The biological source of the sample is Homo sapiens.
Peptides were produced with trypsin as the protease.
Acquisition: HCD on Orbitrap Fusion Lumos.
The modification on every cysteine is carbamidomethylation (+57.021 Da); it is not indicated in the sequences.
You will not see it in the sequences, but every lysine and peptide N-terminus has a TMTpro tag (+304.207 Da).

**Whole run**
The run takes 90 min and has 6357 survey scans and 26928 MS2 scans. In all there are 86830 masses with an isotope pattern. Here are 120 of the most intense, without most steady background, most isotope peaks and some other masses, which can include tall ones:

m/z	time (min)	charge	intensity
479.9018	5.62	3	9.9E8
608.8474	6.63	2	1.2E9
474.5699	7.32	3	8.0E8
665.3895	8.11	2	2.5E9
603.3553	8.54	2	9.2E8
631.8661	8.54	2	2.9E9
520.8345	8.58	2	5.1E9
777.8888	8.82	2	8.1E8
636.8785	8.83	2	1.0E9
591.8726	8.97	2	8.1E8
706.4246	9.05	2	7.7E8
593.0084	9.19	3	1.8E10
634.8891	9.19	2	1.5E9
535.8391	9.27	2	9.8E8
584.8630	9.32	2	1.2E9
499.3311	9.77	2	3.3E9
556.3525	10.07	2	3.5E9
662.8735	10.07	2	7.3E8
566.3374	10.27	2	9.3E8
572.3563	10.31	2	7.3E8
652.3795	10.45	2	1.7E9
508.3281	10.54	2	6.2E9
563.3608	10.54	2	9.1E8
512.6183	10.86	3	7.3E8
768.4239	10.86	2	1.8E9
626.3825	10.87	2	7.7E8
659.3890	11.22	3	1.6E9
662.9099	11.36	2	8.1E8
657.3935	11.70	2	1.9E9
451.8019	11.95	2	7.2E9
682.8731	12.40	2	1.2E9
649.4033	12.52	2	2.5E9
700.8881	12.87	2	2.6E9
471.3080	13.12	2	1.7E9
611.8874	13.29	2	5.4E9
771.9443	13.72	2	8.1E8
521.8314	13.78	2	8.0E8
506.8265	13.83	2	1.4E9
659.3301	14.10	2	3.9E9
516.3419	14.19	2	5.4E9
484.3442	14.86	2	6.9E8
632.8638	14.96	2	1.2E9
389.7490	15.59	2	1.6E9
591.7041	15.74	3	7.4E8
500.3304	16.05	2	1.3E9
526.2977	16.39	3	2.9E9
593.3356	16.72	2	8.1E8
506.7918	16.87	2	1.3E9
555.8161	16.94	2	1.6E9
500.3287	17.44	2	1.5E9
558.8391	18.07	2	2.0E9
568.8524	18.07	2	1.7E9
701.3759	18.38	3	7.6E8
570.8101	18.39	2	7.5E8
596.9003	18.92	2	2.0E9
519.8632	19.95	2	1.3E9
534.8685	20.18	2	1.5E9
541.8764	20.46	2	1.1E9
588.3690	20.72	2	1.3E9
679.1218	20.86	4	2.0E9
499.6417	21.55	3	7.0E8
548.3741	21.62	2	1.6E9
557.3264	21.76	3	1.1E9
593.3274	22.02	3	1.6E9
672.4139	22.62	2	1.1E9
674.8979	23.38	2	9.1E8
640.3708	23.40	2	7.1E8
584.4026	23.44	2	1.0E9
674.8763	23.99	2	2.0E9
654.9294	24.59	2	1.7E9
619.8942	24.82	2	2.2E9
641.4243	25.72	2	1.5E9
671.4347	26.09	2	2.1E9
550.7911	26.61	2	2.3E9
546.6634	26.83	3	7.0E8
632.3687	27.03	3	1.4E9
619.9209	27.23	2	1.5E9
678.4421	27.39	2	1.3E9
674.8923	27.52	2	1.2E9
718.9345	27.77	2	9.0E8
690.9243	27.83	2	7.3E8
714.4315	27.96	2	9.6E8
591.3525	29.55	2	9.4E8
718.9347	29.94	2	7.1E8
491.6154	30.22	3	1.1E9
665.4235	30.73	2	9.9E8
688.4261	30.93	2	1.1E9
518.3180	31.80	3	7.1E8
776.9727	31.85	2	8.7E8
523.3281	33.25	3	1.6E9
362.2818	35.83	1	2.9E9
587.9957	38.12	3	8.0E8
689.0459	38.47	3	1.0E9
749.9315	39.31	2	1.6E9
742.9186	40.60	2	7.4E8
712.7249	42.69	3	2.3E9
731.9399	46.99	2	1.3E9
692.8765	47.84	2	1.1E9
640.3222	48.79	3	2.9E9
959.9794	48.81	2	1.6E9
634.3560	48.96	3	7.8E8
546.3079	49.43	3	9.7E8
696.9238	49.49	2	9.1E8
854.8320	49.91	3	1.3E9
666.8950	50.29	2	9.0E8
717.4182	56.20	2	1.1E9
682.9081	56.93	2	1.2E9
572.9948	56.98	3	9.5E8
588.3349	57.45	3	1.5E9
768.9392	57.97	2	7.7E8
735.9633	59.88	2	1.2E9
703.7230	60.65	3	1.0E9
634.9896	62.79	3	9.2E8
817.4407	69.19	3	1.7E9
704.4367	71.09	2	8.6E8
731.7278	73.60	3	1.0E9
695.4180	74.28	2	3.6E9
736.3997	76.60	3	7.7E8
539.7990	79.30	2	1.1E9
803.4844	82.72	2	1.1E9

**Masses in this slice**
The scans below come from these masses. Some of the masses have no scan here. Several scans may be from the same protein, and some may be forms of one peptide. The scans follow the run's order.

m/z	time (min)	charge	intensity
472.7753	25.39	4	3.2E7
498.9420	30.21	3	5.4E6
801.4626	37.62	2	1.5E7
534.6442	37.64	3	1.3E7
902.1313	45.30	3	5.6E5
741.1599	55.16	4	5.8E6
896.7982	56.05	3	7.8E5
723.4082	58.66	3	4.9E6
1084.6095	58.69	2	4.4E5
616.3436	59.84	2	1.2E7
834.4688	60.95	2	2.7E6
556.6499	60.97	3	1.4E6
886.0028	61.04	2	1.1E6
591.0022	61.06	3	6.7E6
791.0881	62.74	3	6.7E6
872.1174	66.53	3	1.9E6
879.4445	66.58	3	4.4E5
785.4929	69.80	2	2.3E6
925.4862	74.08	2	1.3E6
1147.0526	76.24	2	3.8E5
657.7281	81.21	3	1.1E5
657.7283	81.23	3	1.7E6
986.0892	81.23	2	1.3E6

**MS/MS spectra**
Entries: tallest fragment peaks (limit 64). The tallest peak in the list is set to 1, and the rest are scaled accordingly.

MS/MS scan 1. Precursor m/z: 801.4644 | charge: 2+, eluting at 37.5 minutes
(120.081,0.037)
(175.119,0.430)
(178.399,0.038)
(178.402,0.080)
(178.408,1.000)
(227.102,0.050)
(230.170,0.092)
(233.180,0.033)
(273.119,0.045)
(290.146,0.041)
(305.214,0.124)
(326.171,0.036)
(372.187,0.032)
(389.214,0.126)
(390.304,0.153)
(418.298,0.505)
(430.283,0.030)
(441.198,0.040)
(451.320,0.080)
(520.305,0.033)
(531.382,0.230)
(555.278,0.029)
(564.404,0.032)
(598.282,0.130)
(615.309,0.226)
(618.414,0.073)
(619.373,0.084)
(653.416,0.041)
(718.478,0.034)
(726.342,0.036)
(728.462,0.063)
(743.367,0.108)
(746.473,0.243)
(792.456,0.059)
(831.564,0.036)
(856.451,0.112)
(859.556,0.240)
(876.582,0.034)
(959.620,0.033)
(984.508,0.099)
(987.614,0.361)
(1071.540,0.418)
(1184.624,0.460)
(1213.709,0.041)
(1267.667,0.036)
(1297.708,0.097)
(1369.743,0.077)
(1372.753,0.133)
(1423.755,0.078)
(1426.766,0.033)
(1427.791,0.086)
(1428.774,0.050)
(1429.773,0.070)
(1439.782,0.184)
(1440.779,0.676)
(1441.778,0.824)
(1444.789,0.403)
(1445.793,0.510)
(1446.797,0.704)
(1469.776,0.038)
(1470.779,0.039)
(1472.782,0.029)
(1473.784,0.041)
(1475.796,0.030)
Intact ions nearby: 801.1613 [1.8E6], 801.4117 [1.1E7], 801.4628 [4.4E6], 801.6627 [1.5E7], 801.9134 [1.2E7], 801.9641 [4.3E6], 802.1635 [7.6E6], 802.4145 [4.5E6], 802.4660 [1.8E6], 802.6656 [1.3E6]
Peptide matches:
- LISQIQPEVDR, probability 99%
From: Lymphoid-specific helicase (HELLS, Q9NRZ9)
Labelled peaks: b1+ = 418.298; y10+ = 1184.624; y1+ = 175.119; y9+ = 1071.540; b6+ = 987.614; b4+ = 746.473; b5+ = 859.556; b2+ = 531.382; y5+ = 615.309; a1+ = 390.304; y5-NH3+ = 598.282; y3+ = 389.214; whole tag = 305.214; y7+ = 856.451; y6+ = 743.367; y8+ = 984.508; b3+ = 618.414; b4-H2O+ = 728.462; precursor-H2O++ = 792.456; int(PE) = 227.102; y2-NH3+ = 273.119; y2+ = 290.146; b8+ = 1213.709; int(PEVD) = 441.198; int(PEV) = 326.171; y6-NH3+ = 726.342; a5+ = 831.564; a4+ = 718.478; a6+ = 959.620; y6++ = 372.187

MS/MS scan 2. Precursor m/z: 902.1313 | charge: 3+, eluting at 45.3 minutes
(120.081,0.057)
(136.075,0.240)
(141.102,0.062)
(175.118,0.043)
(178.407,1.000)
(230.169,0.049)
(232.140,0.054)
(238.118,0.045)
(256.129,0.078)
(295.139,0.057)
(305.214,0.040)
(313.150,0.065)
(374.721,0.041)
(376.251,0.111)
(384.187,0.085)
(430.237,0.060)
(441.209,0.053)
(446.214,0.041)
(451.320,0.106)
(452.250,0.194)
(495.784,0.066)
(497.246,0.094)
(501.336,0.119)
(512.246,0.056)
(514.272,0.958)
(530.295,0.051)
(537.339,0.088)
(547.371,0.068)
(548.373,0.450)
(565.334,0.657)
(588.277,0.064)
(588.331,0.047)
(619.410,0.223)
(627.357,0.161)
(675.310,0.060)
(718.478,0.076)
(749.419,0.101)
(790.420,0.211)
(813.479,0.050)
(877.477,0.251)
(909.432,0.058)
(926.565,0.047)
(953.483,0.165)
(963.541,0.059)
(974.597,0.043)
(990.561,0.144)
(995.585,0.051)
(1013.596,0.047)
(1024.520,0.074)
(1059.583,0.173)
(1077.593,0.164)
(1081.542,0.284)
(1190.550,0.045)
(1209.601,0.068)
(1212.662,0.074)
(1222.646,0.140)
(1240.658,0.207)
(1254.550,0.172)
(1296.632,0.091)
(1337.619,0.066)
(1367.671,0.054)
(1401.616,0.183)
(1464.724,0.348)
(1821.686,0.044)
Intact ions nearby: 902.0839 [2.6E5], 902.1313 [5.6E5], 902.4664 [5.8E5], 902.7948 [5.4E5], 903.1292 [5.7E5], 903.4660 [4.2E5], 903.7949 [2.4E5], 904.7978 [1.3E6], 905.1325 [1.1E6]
Peptide matches:
- M(ox)IPSQISYPASQGAYYIPGQGR, probability 99%
From: Eukaryotic translation initiation factor 4 gamma 1 (EIF4G1, Q04637)
Labelled peaks: y5+ = 514.272; b2+ = 565.334; y14+ = 1464.724; y10+ = 1081.542; b5+ = 877.477; imm Y = 136.075; y7+ = 790.420; b8+ = 1240.658; b1+ = 452.250; b7-H2O+ = 1059.583; y8+ = 953.483; b7+ = 1077.593; y6+ = 627.357; b6+ = 990.561; b8-H2O+ = 1222.646; b2-CH4SO+ = 501.336; b4+ = 749.419; y5-NH3+ = 497.246; y12+ = 1296.632; a2+ = 537.339; int(PASQ) = 384.187; int(PAS) = 256.129; a8+ = 1212.662; y9+ = 1024.520; y11+ = 1209.601; int(PSQ) = 313.150; int(PSQ-H2O) = 295.139; int(PASQGA) = 512.246; y2+ = 232.140; y13+ = 1367.671; int(PASQG) = 441.209; b5-CH4SO+ = 813.479; b6-CH4SO+ = 926.565; b7-CH4SO+ = 1013.596; int(PAS-H2O) = 238.118; y1+ = 175.118; whole tag = 305.214

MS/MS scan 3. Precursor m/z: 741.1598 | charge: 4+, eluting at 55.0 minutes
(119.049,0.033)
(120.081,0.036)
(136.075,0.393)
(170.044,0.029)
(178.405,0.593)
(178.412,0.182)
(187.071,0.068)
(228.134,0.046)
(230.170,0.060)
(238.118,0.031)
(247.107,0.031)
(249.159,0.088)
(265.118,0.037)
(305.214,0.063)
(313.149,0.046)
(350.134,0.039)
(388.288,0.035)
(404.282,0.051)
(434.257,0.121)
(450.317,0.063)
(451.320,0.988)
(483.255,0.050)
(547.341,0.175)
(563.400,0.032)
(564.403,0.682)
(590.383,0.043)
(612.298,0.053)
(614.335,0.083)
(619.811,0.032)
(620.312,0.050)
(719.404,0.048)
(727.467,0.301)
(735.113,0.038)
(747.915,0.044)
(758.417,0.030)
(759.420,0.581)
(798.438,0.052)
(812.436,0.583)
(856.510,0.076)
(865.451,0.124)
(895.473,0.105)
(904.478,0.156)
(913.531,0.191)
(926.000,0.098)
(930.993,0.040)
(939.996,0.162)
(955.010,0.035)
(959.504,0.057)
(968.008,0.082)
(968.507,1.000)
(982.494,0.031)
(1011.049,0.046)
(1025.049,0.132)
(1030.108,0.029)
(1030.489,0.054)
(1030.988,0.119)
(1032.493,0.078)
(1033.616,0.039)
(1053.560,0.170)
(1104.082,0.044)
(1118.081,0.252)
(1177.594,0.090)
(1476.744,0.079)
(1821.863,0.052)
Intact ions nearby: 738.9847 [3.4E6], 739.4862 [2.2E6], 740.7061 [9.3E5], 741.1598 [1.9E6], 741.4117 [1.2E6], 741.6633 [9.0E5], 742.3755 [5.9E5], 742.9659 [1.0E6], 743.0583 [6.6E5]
Peptide matches:
- ELPDPSQRPLGEPSAGLGEYLK, probability 99%
From: Chromobox protein homolog 8 (CBX8, Q9HC52)
Labelled peaks: b16++ = 968.507; y1+ = 451.320; y2+ = 564.403; b12++ = 812.436; b4+ = 759.420; imm Y = 136.075; y3+ = 727.467; b19++ = 1118.081; y5+ = 913.531; b2+ = 547.341; b18++ = 1053.560; b15++ = 939.996; b14++ = 904.478; b17++ = 1025.049; b1+ = 434.257; b14-H2O++ = 895.473; b8++ = 614.335; y4+ = 856.510; int(GE) = 187.071; whole tag = 305.214; b16-H2O++ = 959.504; int(PSAGLG) = 483.255; b10++ = 719.404; int(GLG) = 228.134; int(PSQ) = 313.149; b11++ = 747.915; b15-H2O++ = 930.993; int(GEY) = 350.134

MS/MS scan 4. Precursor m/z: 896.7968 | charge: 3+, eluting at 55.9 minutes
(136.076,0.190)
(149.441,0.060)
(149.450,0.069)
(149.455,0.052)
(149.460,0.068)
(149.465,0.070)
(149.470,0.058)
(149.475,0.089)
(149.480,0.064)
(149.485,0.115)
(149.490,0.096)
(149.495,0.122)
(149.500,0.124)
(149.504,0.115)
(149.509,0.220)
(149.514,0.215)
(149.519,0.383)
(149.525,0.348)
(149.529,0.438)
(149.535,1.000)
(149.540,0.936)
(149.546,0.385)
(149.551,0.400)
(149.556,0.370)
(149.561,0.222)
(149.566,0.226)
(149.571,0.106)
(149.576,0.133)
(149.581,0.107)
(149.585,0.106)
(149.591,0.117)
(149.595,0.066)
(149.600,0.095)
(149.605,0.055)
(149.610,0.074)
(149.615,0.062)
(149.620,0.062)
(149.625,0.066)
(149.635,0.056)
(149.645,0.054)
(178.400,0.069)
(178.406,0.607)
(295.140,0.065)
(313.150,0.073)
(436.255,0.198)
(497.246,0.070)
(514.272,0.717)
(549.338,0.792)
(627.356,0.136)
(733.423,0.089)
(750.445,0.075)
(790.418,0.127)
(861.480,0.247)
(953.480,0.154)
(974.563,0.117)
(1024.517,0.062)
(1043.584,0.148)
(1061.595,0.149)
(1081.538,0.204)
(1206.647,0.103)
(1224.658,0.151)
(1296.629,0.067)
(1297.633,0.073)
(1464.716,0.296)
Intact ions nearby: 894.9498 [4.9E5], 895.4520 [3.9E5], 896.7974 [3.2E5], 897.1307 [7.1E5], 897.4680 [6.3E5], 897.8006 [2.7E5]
Against scan 2, the neutral mass is about 16.00 Da lighter. Shared peaks include scan 2's y5+, y6+, y7+, y8+, y9+, y10+, y12+ and y14+. Moved by the same mass: scan 2's b1+ to 436.255, b2+ to 549.338, b4+ to 733.423, b5+ to 861.480, b6+ to 974.563.
Peptide matches:
- MIPSQISYPASQGAYYIPGQGR, probability 99%
From: Eukaryotic translation initiation factor 4 gamma 1 (EIF4G1, Q04637)
Labelled peaks: b2+ = 549.338; y5+ = 514.272; y14+ = 1464.716; b5+ = 861.480; y10+ = 1081.538; b1+ = 436.255; imm Y = 136.076; y8+ = 953.480; b8+ = 1224.658; b7+ = 1061.595; b7-H2O+ = 1043.584; y6+ = 627.356; y7+ = 790.418; b6+ = 974.563; b8-H2O+ = 1206.647; b4+ = 733.423; int(PSQ) = 313.150; y12+ 13C = 1297.633; y5-NH3+ = 497.246; y12+ = 1296.629; int(PSQ-H2O) = 295.140; y9+ = 1024.517

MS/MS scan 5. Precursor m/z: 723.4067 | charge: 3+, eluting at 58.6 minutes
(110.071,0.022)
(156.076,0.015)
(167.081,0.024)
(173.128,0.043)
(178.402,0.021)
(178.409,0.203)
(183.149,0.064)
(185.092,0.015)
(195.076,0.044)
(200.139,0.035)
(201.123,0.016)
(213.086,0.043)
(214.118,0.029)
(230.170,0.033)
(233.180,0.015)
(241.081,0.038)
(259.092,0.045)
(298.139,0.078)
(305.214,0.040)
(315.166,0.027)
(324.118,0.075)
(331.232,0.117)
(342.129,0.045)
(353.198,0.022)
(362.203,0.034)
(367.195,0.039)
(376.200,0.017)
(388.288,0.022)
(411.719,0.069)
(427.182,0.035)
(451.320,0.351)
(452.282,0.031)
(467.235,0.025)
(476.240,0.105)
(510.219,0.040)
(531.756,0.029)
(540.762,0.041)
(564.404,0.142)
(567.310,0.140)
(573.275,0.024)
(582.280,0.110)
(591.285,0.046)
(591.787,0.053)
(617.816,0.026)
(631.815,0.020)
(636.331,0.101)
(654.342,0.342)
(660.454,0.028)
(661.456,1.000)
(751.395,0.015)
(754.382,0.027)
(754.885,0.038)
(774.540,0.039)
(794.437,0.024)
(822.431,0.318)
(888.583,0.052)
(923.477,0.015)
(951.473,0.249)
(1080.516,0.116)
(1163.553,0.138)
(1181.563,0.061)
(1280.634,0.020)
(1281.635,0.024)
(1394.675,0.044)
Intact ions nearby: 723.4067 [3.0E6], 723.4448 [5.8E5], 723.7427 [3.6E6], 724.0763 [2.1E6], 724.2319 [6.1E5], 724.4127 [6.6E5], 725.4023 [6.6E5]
Peptide matches:
- FDSPAEETVNIPLK, probability 99%
From: AT-rich interactive domain-containing protein 4A (ARID4A, P29374)
Labelled peaks: y3+ = 661.456; y1+ = 451.320; b3+ = 654.342; b5+ = 822.431; b6+ = 951.473; y2+ = 564.404; b2+ = 567.310; b8-H2O+ = 1163.553; y3++ = 331.232; b7+ = 1080.516; b3-H2O+ = 636.331; int(PAE) = 298.139; b8+ = 1181.563; y5+ = 888.583; int(EE) = 259.092; b10+ = 1394.675; int(TV-CO) = 173.128; whole tag = 305.214; y4+ = 774.540; int(EE-H2O) = 241.081; int(PAEE) = 427.182; b1+ = 452.282; int(VN) = 214.118; int(TVN) = 315.166; int(SP-H2O) = 167.081; b9+ 13C = 1281.635; a5+ = 794.437; b9+ = 1280.634; int(TV) = 201.123; a6+ = 923.477; int(SP) = 185.092; b4+ = 751.395

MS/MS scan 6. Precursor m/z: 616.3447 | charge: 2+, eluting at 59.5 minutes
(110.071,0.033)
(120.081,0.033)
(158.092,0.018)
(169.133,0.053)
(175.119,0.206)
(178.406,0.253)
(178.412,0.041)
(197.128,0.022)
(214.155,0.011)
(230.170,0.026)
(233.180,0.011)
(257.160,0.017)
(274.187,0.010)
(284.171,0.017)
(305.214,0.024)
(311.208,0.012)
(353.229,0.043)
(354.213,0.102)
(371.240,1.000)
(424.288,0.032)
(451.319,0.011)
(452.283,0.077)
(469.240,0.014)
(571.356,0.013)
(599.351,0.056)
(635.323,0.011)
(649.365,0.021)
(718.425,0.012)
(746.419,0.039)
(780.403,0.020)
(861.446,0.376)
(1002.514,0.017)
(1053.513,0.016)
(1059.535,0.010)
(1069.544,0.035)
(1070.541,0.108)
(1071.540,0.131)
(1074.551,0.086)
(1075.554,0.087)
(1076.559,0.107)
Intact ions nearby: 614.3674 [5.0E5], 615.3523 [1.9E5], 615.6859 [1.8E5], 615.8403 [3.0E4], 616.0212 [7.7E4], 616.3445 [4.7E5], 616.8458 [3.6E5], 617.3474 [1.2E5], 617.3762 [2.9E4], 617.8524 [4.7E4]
Peptide matches:
- FFFDPVR, probability 99%
From: Lymphoid-specific helicase (HELLS, Q9NRZ9)
Labelled peaks: y3+ = 371.240; b4+ = 861.446; y1+ = 175.119; y3-NH3+ = 354.213; b1+ = 452.283; b2+ = 599.351; int(PV-CO) = 169.133; y3-H2O+ = 353.229; b3+ = 746.419; imm F = 120.081; a1+ = 424.288; whole tag = 305.214; int(PV) = 197.128; y6+ = 780.403; y1-NH3+ = 158.092; y2-NH3+ = 257.160; y4-NH3+ = 469.240; a2+ = 571.356; a3+ = 718.425; y2+ = 274.187

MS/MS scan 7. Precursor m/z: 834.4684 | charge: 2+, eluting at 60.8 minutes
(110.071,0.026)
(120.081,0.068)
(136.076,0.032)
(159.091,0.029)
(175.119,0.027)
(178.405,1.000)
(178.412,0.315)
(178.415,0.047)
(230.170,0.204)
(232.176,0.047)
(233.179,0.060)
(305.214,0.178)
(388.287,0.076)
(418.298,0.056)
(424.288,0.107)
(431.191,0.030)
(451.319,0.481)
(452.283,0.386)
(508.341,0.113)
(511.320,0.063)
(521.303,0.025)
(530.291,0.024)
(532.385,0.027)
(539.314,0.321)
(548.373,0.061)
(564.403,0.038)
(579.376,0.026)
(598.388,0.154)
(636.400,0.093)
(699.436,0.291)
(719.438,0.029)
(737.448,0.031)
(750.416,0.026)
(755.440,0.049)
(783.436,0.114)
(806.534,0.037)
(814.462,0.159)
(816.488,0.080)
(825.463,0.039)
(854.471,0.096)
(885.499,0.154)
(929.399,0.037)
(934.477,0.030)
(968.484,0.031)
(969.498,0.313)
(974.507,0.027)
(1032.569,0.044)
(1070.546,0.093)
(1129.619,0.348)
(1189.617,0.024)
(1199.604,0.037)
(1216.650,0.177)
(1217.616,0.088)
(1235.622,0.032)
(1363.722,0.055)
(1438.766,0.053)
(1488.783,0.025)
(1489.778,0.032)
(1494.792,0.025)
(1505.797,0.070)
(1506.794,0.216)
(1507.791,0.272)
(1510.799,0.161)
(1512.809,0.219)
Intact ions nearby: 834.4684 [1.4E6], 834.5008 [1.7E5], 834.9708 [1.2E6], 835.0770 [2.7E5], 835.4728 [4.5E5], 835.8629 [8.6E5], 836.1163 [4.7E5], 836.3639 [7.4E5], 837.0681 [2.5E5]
Peptide matches:
- FSPFADTFK, probability 99%
From: Rap guanine nucleotide exchange factor 1 (RAPGEF1, Q13905)
Labelled peaks: y1+ = 451.319; b1+ = 452.283; y7+ = 1129.619; b2+ = 539.314; b6+ = 969.498; y3+ = 699.436; whole tag = 305.214; y8+ = 1216.650; y4+ = 814.462; y2+ = 598.388; y5+ = 885.499; b4+ = 783.436; a1+ = 424.288; b5+ = 854.471; b7+ = 1070.546; b8+ = 1217.616; imm F = 120.081; a2+ = 511.320; a4+ = 755.440; y6+ = 1032.569; precursor-H2O++ = 825.463; b8-H2O+ = 1199.604; int(PFAD) = 431.191; b2-H2O+ = 521.303; a8+ = 1189.617

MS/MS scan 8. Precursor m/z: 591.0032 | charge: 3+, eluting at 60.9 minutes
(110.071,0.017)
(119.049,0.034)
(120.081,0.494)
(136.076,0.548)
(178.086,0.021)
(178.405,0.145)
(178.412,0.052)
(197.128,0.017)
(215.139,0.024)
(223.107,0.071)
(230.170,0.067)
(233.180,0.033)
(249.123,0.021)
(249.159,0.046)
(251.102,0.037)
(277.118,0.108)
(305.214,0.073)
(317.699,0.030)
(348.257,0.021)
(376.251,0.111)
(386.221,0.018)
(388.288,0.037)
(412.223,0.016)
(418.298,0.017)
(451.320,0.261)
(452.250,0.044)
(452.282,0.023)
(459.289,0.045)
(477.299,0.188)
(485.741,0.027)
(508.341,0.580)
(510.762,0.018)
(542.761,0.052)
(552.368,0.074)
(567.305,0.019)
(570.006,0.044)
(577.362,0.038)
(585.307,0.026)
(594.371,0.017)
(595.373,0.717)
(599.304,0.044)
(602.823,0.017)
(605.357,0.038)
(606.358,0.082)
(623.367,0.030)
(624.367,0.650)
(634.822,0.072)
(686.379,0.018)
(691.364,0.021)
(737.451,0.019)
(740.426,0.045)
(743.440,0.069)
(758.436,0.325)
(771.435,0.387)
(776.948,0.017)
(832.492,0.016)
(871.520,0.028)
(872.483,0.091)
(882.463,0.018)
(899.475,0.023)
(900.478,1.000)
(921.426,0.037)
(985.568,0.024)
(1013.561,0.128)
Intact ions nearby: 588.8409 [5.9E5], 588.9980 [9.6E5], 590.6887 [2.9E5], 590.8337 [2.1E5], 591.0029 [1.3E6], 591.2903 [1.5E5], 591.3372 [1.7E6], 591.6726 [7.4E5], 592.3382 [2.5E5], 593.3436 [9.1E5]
Peptide matches:
- ATFFEIYSGK, probability 99%
From: Kinesin-like protein KIF2A (KIF2A, O00139)
Labelled peaks: b5+ = 900.478; y3+ = 595.373; b3+ = 624.367; y2+ = 508.341; imm Y = 136.076; imm F = 120.081; b4+ = 771.435; y4+ = 758.436; y1+ = 451.320; b2+ = 477.299; b6+ = 1013.561; b1+ = 376.251; int(FE) = 277.118; a5+ = 872.483; b3-H2O+ = 606.358; whole tag = 305.214; int(YS-CO) = 223.107; a4+ = 743.440; y4-H2O+ = 740.426; b2-H2O+ = 459.289; y3-H2O+ = 577.362; int(YS) = 251.102; y5+ = 871.520; a6+ = 985.568; int(TF) = 249.123; a1+ = 348.257; b5-H2O+ = 882.463

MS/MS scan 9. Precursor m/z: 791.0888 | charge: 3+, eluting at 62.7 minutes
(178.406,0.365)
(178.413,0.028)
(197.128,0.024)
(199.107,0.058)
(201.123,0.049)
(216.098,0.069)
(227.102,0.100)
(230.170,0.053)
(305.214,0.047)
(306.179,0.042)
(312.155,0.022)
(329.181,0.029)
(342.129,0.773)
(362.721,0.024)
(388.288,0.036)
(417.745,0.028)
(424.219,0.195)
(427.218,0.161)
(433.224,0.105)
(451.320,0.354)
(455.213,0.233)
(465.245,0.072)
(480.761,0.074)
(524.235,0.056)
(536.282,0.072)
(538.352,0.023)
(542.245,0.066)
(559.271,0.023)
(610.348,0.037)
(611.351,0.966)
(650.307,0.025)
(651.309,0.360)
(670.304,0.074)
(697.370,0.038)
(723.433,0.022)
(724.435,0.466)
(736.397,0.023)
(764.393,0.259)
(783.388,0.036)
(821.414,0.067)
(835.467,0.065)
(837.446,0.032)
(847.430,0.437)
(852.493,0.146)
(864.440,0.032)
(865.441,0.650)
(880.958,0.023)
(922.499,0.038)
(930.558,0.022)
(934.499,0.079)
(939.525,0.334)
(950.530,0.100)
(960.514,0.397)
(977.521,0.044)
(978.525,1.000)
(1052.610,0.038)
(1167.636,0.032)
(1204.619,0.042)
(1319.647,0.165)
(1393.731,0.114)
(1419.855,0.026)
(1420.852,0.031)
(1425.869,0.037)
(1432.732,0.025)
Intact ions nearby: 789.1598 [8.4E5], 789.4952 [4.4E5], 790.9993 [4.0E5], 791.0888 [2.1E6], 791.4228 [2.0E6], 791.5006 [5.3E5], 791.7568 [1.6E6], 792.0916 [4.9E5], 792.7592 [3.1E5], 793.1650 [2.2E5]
Peptide matches:
- CADLTLPEDISQLCK, probability 99%
From: TBC domain-containing protein kinase-like protein (TBCK, Q8TEA7)
Labelled peaks: b6+ = 978.525; y2+ = 611.351; int(PED) = 342.129; b5+ = 865.441; y3+ = 724.435; b5-H2O+ = 847.430; b6-H2O+ = 960.514; b3+ = 651.309; y1+ = 451.320; y5+ = 939.525; b4+ = 764.393; int(LPED) = 455.213; b9+ = 1319.647; y4+ = 852.493; y9+ = 1393.731; int(PE) = 227.102; a6+ = 950.530; int(PEDISQ) = 670.304; b1+ = 465.245; b2+ = 536.282; int(SQ) = 216.098; int(PEDIS) = 542.245; y4-NH3+ = 835.467; int(PE-CO) = 199.107; int(IS) = 201.123; whole tag = 305.214; b8+ = 1204.619; y2++ = 306.179; y5-NH3+ = 922.499; y6+ = 1052.610; y9++ = 697.370; a5+ = 837.446; y7+ = 1167.636; int(ISQ) = 329.181; b10+ = 1432.732; y3++ = 362.721; a4+ = 736.397

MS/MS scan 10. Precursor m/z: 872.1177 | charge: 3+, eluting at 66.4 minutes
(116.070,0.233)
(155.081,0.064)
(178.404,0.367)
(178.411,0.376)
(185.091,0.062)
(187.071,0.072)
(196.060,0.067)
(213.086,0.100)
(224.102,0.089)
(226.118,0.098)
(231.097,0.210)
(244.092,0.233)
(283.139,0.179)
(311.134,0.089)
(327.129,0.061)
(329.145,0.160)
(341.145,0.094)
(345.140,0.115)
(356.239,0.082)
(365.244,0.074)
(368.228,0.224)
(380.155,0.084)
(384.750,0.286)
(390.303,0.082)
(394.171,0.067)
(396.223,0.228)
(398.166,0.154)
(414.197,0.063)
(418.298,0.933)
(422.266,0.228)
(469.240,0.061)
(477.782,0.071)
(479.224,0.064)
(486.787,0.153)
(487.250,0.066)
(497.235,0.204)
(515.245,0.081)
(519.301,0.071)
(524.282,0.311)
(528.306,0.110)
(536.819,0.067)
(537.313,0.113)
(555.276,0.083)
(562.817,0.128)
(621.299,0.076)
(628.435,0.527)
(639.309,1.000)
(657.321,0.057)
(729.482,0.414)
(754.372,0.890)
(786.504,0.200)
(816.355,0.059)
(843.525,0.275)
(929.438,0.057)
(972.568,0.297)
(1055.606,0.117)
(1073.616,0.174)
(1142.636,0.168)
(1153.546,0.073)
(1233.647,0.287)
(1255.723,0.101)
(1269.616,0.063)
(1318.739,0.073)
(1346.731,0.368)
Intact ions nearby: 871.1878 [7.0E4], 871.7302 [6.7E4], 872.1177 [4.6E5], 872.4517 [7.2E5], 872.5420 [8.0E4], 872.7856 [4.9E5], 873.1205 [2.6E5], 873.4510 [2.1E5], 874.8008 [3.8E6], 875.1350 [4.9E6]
Peptide matches:
- LPLTGGETCLPSGSSVPGAGLQDP, probability 99%
From: Isoform 2 of Beta-adducin (ADD2, P35612-2) (or a close relative)
Labelled peaks: y7-H2O+ = 639.309; b1+ = 418.298; y8+ = 754.372; b3+ = 628.435; b4+ = 729.482; b10+ = 1346.731; int(PGAGLQ) = 524.282; b7+ = 972.568; b9+ = 1233.647; b6+ = 843.525; int(QD) = 244.092; y1+ = 116.070; int(PGAGL) = 396.223; y2+ = 231.097; b5+ = 786.504; int(PGAG) = 283.139; b8+ = 1073.616; int(PSGS) = 329.145; b8-H2O+ = 1055.606; int(TGGE) = 345.140; y2-H2O+ = 213.086; int(PGA) = 226.118; y3-H2O+ = 341.145; int(PLTGGE) = 555.276; a1+ = 390.303; int(PSGSSV) = 515.245; y13-H2O+ = 1153.546; a10+ = 1318.739; int(GE) = 187.071; int(PG) = 155.081; int(GLQD) = 414.197; int(PS) = 185.091; y7+ = 657.321

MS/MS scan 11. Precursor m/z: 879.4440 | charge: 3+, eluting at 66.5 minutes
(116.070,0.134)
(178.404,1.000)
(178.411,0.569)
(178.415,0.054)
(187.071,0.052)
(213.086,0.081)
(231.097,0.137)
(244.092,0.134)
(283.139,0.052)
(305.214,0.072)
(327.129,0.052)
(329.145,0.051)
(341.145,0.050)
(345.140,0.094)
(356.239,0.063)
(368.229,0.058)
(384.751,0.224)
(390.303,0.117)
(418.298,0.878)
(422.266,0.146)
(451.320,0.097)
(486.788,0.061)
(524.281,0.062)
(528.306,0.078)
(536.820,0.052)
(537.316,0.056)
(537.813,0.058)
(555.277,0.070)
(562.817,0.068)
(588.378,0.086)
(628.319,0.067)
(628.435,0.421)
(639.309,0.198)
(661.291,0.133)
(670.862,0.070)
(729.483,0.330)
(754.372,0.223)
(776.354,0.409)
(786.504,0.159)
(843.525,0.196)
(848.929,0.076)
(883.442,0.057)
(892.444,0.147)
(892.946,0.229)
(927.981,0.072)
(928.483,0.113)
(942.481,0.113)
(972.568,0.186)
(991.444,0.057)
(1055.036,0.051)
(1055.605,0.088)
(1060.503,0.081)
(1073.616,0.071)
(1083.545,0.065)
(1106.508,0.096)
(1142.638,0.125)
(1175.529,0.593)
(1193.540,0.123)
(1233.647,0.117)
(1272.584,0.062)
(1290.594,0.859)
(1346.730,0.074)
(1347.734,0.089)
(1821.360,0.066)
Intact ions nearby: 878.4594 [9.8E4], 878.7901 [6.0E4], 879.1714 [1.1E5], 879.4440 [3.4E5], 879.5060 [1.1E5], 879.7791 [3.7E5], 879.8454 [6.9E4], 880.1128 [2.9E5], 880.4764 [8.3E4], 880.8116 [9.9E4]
Against scan 10, this peptide measures about 21.98 Da heavier. The peaks in common include scan 10's b4+, b5+, b6+, b7+, b8+, b9+, b10+ and y1+. Shifted by that mass: scan 10's y8+ to 776.354.
Peptide matches:
- LPLTGGETCLPSGSSVPGAGLQDP, carrying a sodium ion in place of a proton (+21.982 Da) at an undetermined site, probability 90%
From: Isoform 2 of Beta-adducin (ADD2, P35612-2) (or a close relative)
Labelled peaks: b1+ = 418.298; y14+ = 1290.594; y13-H2O+ = 1175.529; b3+ = 628.435; y8+ = 776.354; b4+ = 729.483; b6+ = 843.525; b7+ = 972.568; b5+ = 786.504; int(ET) = 231.097; int(GGE) = 244.092; y1+ = 116.070; y7-H2O+ = 661.291; y13+ = 1193.540; b9+ = 1233.647; a1+ = 390.303; y12+ = 1106.508; int(TGGE) = 345.140; b10+ 13C = 1347.734; b8-H2O+ = 1055.605; int(ET-H2O) = 213.086; b10+ = 1346.730; whole tag = 305.214; b8+ = 1073.616; int(PLTGGE) = 555.277; y14-H2O+ = 1272.584; int(PGAGLQ) = 524.281; int(GE) = 187.071; int(PGAG) = 283.139; int(PSGS) = 329.145

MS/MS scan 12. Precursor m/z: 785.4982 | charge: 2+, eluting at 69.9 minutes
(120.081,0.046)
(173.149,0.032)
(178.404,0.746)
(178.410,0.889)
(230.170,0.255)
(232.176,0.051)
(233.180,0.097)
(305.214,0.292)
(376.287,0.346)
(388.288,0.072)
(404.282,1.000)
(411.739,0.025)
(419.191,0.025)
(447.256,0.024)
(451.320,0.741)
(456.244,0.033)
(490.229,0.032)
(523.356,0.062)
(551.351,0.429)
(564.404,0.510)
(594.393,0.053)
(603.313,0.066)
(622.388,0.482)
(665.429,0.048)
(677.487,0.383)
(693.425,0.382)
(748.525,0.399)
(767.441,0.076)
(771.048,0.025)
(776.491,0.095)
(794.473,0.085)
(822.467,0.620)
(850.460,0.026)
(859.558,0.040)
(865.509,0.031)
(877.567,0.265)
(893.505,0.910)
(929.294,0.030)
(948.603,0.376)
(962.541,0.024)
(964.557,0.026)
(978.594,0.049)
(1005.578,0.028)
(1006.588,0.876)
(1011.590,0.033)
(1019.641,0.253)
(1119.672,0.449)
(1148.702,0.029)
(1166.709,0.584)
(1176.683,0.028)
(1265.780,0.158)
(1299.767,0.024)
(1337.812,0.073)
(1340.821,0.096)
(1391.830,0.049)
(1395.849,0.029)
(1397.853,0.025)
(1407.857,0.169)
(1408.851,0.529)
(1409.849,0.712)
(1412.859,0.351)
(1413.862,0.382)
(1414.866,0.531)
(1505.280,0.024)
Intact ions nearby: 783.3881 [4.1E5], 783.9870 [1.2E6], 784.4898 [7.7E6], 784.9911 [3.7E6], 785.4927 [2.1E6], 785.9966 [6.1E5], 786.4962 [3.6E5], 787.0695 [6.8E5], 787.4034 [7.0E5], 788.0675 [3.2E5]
Peptide matches:
- VFAAEALLK, probability 99%
From: Chromobox protein homolog 8 (CBX8, Q9HC52)
Labelled peaks: b1+ = 404.282; b6+ = 893.505; b7+ = 1006.588; y1+ = 451.320; b5+ = 822.467; y8+ = 1166.709; y2+ = 564.404; b3+ = 622.388; b8+ = 1119.672; b2+ = 551.351; y4+ = 748.525; y3+ = 677.487; b4+ = 693.425; y6+ = 948.603; a1+ = 376.287; whole tag = 305.214; y5+ = 877.567; y7+ = 1019.641; precursor-H2O++ = 776.491; a5+ = 794.473; a2+ = 523.356; a3+ = 594.393; a7+ = 978.594; a4+ = 665.429; imm F = 120.081; y5-H2O+ = 859.558; a6+ = 865.509; y8-H2O+ = 1148.702; int(FAAE) = 419.191

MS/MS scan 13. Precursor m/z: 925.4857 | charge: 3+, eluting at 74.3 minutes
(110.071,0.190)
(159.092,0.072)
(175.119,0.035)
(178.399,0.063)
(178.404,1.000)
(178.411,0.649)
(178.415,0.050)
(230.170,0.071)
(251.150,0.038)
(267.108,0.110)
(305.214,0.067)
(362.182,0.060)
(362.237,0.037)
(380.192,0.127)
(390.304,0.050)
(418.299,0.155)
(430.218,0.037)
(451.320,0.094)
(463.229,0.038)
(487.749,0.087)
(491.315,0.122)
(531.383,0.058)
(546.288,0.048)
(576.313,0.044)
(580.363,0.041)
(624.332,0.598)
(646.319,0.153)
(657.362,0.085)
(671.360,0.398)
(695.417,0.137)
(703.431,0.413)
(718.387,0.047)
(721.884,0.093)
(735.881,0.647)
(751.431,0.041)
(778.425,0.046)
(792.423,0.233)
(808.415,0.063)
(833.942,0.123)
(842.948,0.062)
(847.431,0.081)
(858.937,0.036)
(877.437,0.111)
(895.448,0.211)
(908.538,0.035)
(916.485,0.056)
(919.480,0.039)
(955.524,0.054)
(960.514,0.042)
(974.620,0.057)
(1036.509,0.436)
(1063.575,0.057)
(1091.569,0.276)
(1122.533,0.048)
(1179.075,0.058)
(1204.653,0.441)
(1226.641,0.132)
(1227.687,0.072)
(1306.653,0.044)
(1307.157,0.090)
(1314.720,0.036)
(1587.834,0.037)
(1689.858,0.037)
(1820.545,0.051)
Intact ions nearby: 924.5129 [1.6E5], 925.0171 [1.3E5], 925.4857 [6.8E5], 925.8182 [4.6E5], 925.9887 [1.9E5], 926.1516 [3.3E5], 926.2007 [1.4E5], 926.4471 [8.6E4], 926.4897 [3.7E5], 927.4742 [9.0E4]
Peptide matches: no reliable match

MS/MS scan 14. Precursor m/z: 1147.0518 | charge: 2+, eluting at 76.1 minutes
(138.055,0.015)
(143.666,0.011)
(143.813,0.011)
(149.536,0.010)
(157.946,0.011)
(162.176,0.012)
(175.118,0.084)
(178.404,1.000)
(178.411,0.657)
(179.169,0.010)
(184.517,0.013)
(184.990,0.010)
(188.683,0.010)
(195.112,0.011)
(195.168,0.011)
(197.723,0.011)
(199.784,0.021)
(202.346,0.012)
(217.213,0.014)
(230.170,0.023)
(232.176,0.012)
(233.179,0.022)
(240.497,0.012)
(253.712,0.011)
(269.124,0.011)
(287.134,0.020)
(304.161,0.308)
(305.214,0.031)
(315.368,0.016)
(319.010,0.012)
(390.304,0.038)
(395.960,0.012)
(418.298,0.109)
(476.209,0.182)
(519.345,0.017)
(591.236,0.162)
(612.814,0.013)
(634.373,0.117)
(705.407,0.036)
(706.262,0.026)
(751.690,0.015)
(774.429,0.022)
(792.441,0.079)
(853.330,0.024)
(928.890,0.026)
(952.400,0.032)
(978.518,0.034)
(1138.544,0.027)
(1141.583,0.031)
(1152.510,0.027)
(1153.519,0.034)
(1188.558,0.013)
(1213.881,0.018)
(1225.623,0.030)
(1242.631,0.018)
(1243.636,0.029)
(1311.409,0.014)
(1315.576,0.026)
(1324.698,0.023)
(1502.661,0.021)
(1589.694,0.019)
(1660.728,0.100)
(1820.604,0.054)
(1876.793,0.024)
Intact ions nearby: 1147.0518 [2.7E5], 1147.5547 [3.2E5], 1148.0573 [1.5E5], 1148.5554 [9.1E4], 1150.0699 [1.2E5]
Peptide matches:
- LTDASWYTVVFDDGDER, probability 99%
From: AT-rich interactive domain-containing protein 4A (ARID4A, P29374)
Labelled peaks: y2+ = 304.161; y4+ = 476.209; y5+ = 591.236; b3+ = 634.373; b1+ = 418.298; y1+ = 175.118; b5+ = 792.441; a1+ = 390.304; b4+ = 705.407; y10+ 13C = 1153.519; b6+ = 978.518; y8+ = 952.400; whole tag = 305.214; b7+ = 1141.583; precursor-NH3++ = 1138.544; y10+ = 1152.510; y6+ = 706.262; y11+ = 1315.576; y7+ = 853.330; b5-H2O+ = 774.429; y2-NH3+ = 287.134; b8+ = 1242.631; b2+ = 519.345

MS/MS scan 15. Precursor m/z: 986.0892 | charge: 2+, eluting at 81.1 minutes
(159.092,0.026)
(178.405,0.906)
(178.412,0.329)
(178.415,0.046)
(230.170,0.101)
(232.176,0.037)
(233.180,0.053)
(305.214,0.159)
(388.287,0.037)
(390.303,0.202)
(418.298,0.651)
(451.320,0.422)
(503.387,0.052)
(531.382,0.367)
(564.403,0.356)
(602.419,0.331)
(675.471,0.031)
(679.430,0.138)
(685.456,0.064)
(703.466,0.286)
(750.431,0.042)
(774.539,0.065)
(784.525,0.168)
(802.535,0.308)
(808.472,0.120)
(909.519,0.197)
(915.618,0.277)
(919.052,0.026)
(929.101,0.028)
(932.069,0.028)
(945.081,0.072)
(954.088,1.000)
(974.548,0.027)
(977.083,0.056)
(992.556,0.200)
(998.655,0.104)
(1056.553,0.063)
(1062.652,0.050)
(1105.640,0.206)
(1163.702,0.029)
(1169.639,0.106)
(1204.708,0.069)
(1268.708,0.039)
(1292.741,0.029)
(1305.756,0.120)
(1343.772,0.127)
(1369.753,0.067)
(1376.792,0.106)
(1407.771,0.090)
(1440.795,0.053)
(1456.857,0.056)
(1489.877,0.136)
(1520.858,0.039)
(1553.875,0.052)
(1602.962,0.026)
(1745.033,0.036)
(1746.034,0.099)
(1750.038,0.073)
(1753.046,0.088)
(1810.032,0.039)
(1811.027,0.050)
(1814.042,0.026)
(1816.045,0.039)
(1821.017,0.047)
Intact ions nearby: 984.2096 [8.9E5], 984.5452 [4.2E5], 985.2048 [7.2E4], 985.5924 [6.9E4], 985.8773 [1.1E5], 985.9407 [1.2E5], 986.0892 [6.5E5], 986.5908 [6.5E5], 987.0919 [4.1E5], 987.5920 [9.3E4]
Peptide matches:
- IIATVLM(ox)TEDIK, probability 99%
From: Eukaryotic translation initiation factor 4 gamma 1 (EIF4G1, Q04637)
Labelled peaks: precursor-CH4SO++ = 954.088; b1+ = 418.298; y1+ = 451.320; b2+ = 531.382; y2+ = 564.403; b3+ = 602.419; b5+ = 802.535; b4+ = 703.466; b6+ = 915.618; y7-CH4SO+ = 1105.640; a1+ = 390.303; y6-CH4SO+ = 992.556; y5+ = 909.519; b5-H2O+ = 784.525; whole tag = 305.214; y3+ = 679.430; y11-CH4SO+ = 1489.877; b10-CH4SO+ = 1343.772; y4+ = 808.472; y9-CH4SO+ = 1305.756; y7+ = 1169.639; y10-CH4SO+ = 1376.792; b7-CH4SO+ = 998.655; b10+ = 1407.771; y8-CH4SO+ = 1204.708; y9+ = 1369.753; a5+ = 774.539; b4-H2O+ = 685.456; y6+ = 1056.553; b11-CH4SO+ = 1456.857; precursor-H2O++ = 977.083; y10+ = 1440.795; a2+ = 503.387; y11+ = 1553.875; b7+ = 1062.652; y8+ = 1268.708; b11+ = 1520.858; a4+ = 675.471; b9+ = 1292.741; b8+ = 1163.702

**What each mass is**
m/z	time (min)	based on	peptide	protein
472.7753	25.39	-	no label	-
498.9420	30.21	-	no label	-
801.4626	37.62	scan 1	LISQIQPEVDR	HELLS
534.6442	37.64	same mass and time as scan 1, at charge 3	LISQIQPEVDR	HELLS
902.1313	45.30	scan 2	M(ox)IPSQISYPASQGAYYIPGQGR	EIF4G1
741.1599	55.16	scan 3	ELPDPSQRPLGEPSAGLGEYLK	CBX8
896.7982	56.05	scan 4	MIPSQISYPASQGAYYIPGQGR	EIF4G1
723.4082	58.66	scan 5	FDSPAEETVNIPLK	ARID4A
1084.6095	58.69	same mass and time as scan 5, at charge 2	FDSPAEETVNIPLK	ARID4A
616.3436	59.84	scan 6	FFFDPVR	HELLS
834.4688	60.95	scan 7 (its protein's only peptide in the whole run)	FSPFADTFK	RAPGEF1 (rests on one peptide)
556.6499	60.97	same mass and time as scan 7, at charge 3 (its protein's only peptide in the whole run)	FSPFADTFK	RAPGEF1 (rests on one peptide)
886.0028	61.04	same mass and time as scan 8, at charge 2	ATFFEIYSGK	KIF2A
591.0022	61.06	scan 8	ATFFEIYSGK	KIF2A
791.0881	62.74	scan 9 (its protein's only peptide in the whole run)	CADLTLPEDISQLCK	TBCK (rests on one peptide)
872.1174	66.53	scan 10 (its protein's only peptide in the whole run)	LPLTGGETCLPSGSSVPGAGLQDP	ADD2 (or a close relative) (rests on one peptide)
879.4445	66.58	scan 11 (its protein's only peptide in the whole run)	LPLTGGETCLPSGSSVPGAGLQDP with a sodium ion in place of a proton (+21.982 Da) (unlocalised)	ADD2 (or a close relative) (rests on one peptide)
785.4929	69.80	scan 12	VFAAEALLK	CBX8
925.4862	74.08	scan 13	no label	-
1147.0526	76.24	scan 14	LTDASWYTVVFDDGDER	ARID4A
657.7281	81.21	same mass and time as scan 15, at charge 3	IIATVLM(ox)TEDIK	EIF4G1
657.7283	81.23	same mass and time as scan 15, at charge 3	IIATVLM(ox)TEDIK	EIF4G1
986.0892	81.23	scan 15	IIATVLM(ox)TEDIK	EIF4G1

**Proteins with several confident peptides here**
- Scans 1 and 6: 2 peptides of Lymphoid-specific helicase (HELLS, Q9NRZ9). These scans cover residues 197-203 and 531-541 of its 838 residues.
- Scans 2, 4 and 15: 2 peptides of Eukaryotic translation initiation factor 4 gamma 1 (EIF4G1, Q04637). These scans cover residues 89-110 and 715-726 of its 1599 residues.
- Scans 3 and 12: 2 peptides of Chromobox protein homolog 8 (CBX8, Q9HC52). These scans cover residues 10-18 and 206-227 of its 389 residues.
- Scans 5 and 14: 2 peptides of AT-rich interactive domain-containing protein 4A (ARID4A, P29374). These scans cover residues 83-99 and 930-943 of its 1257 residues.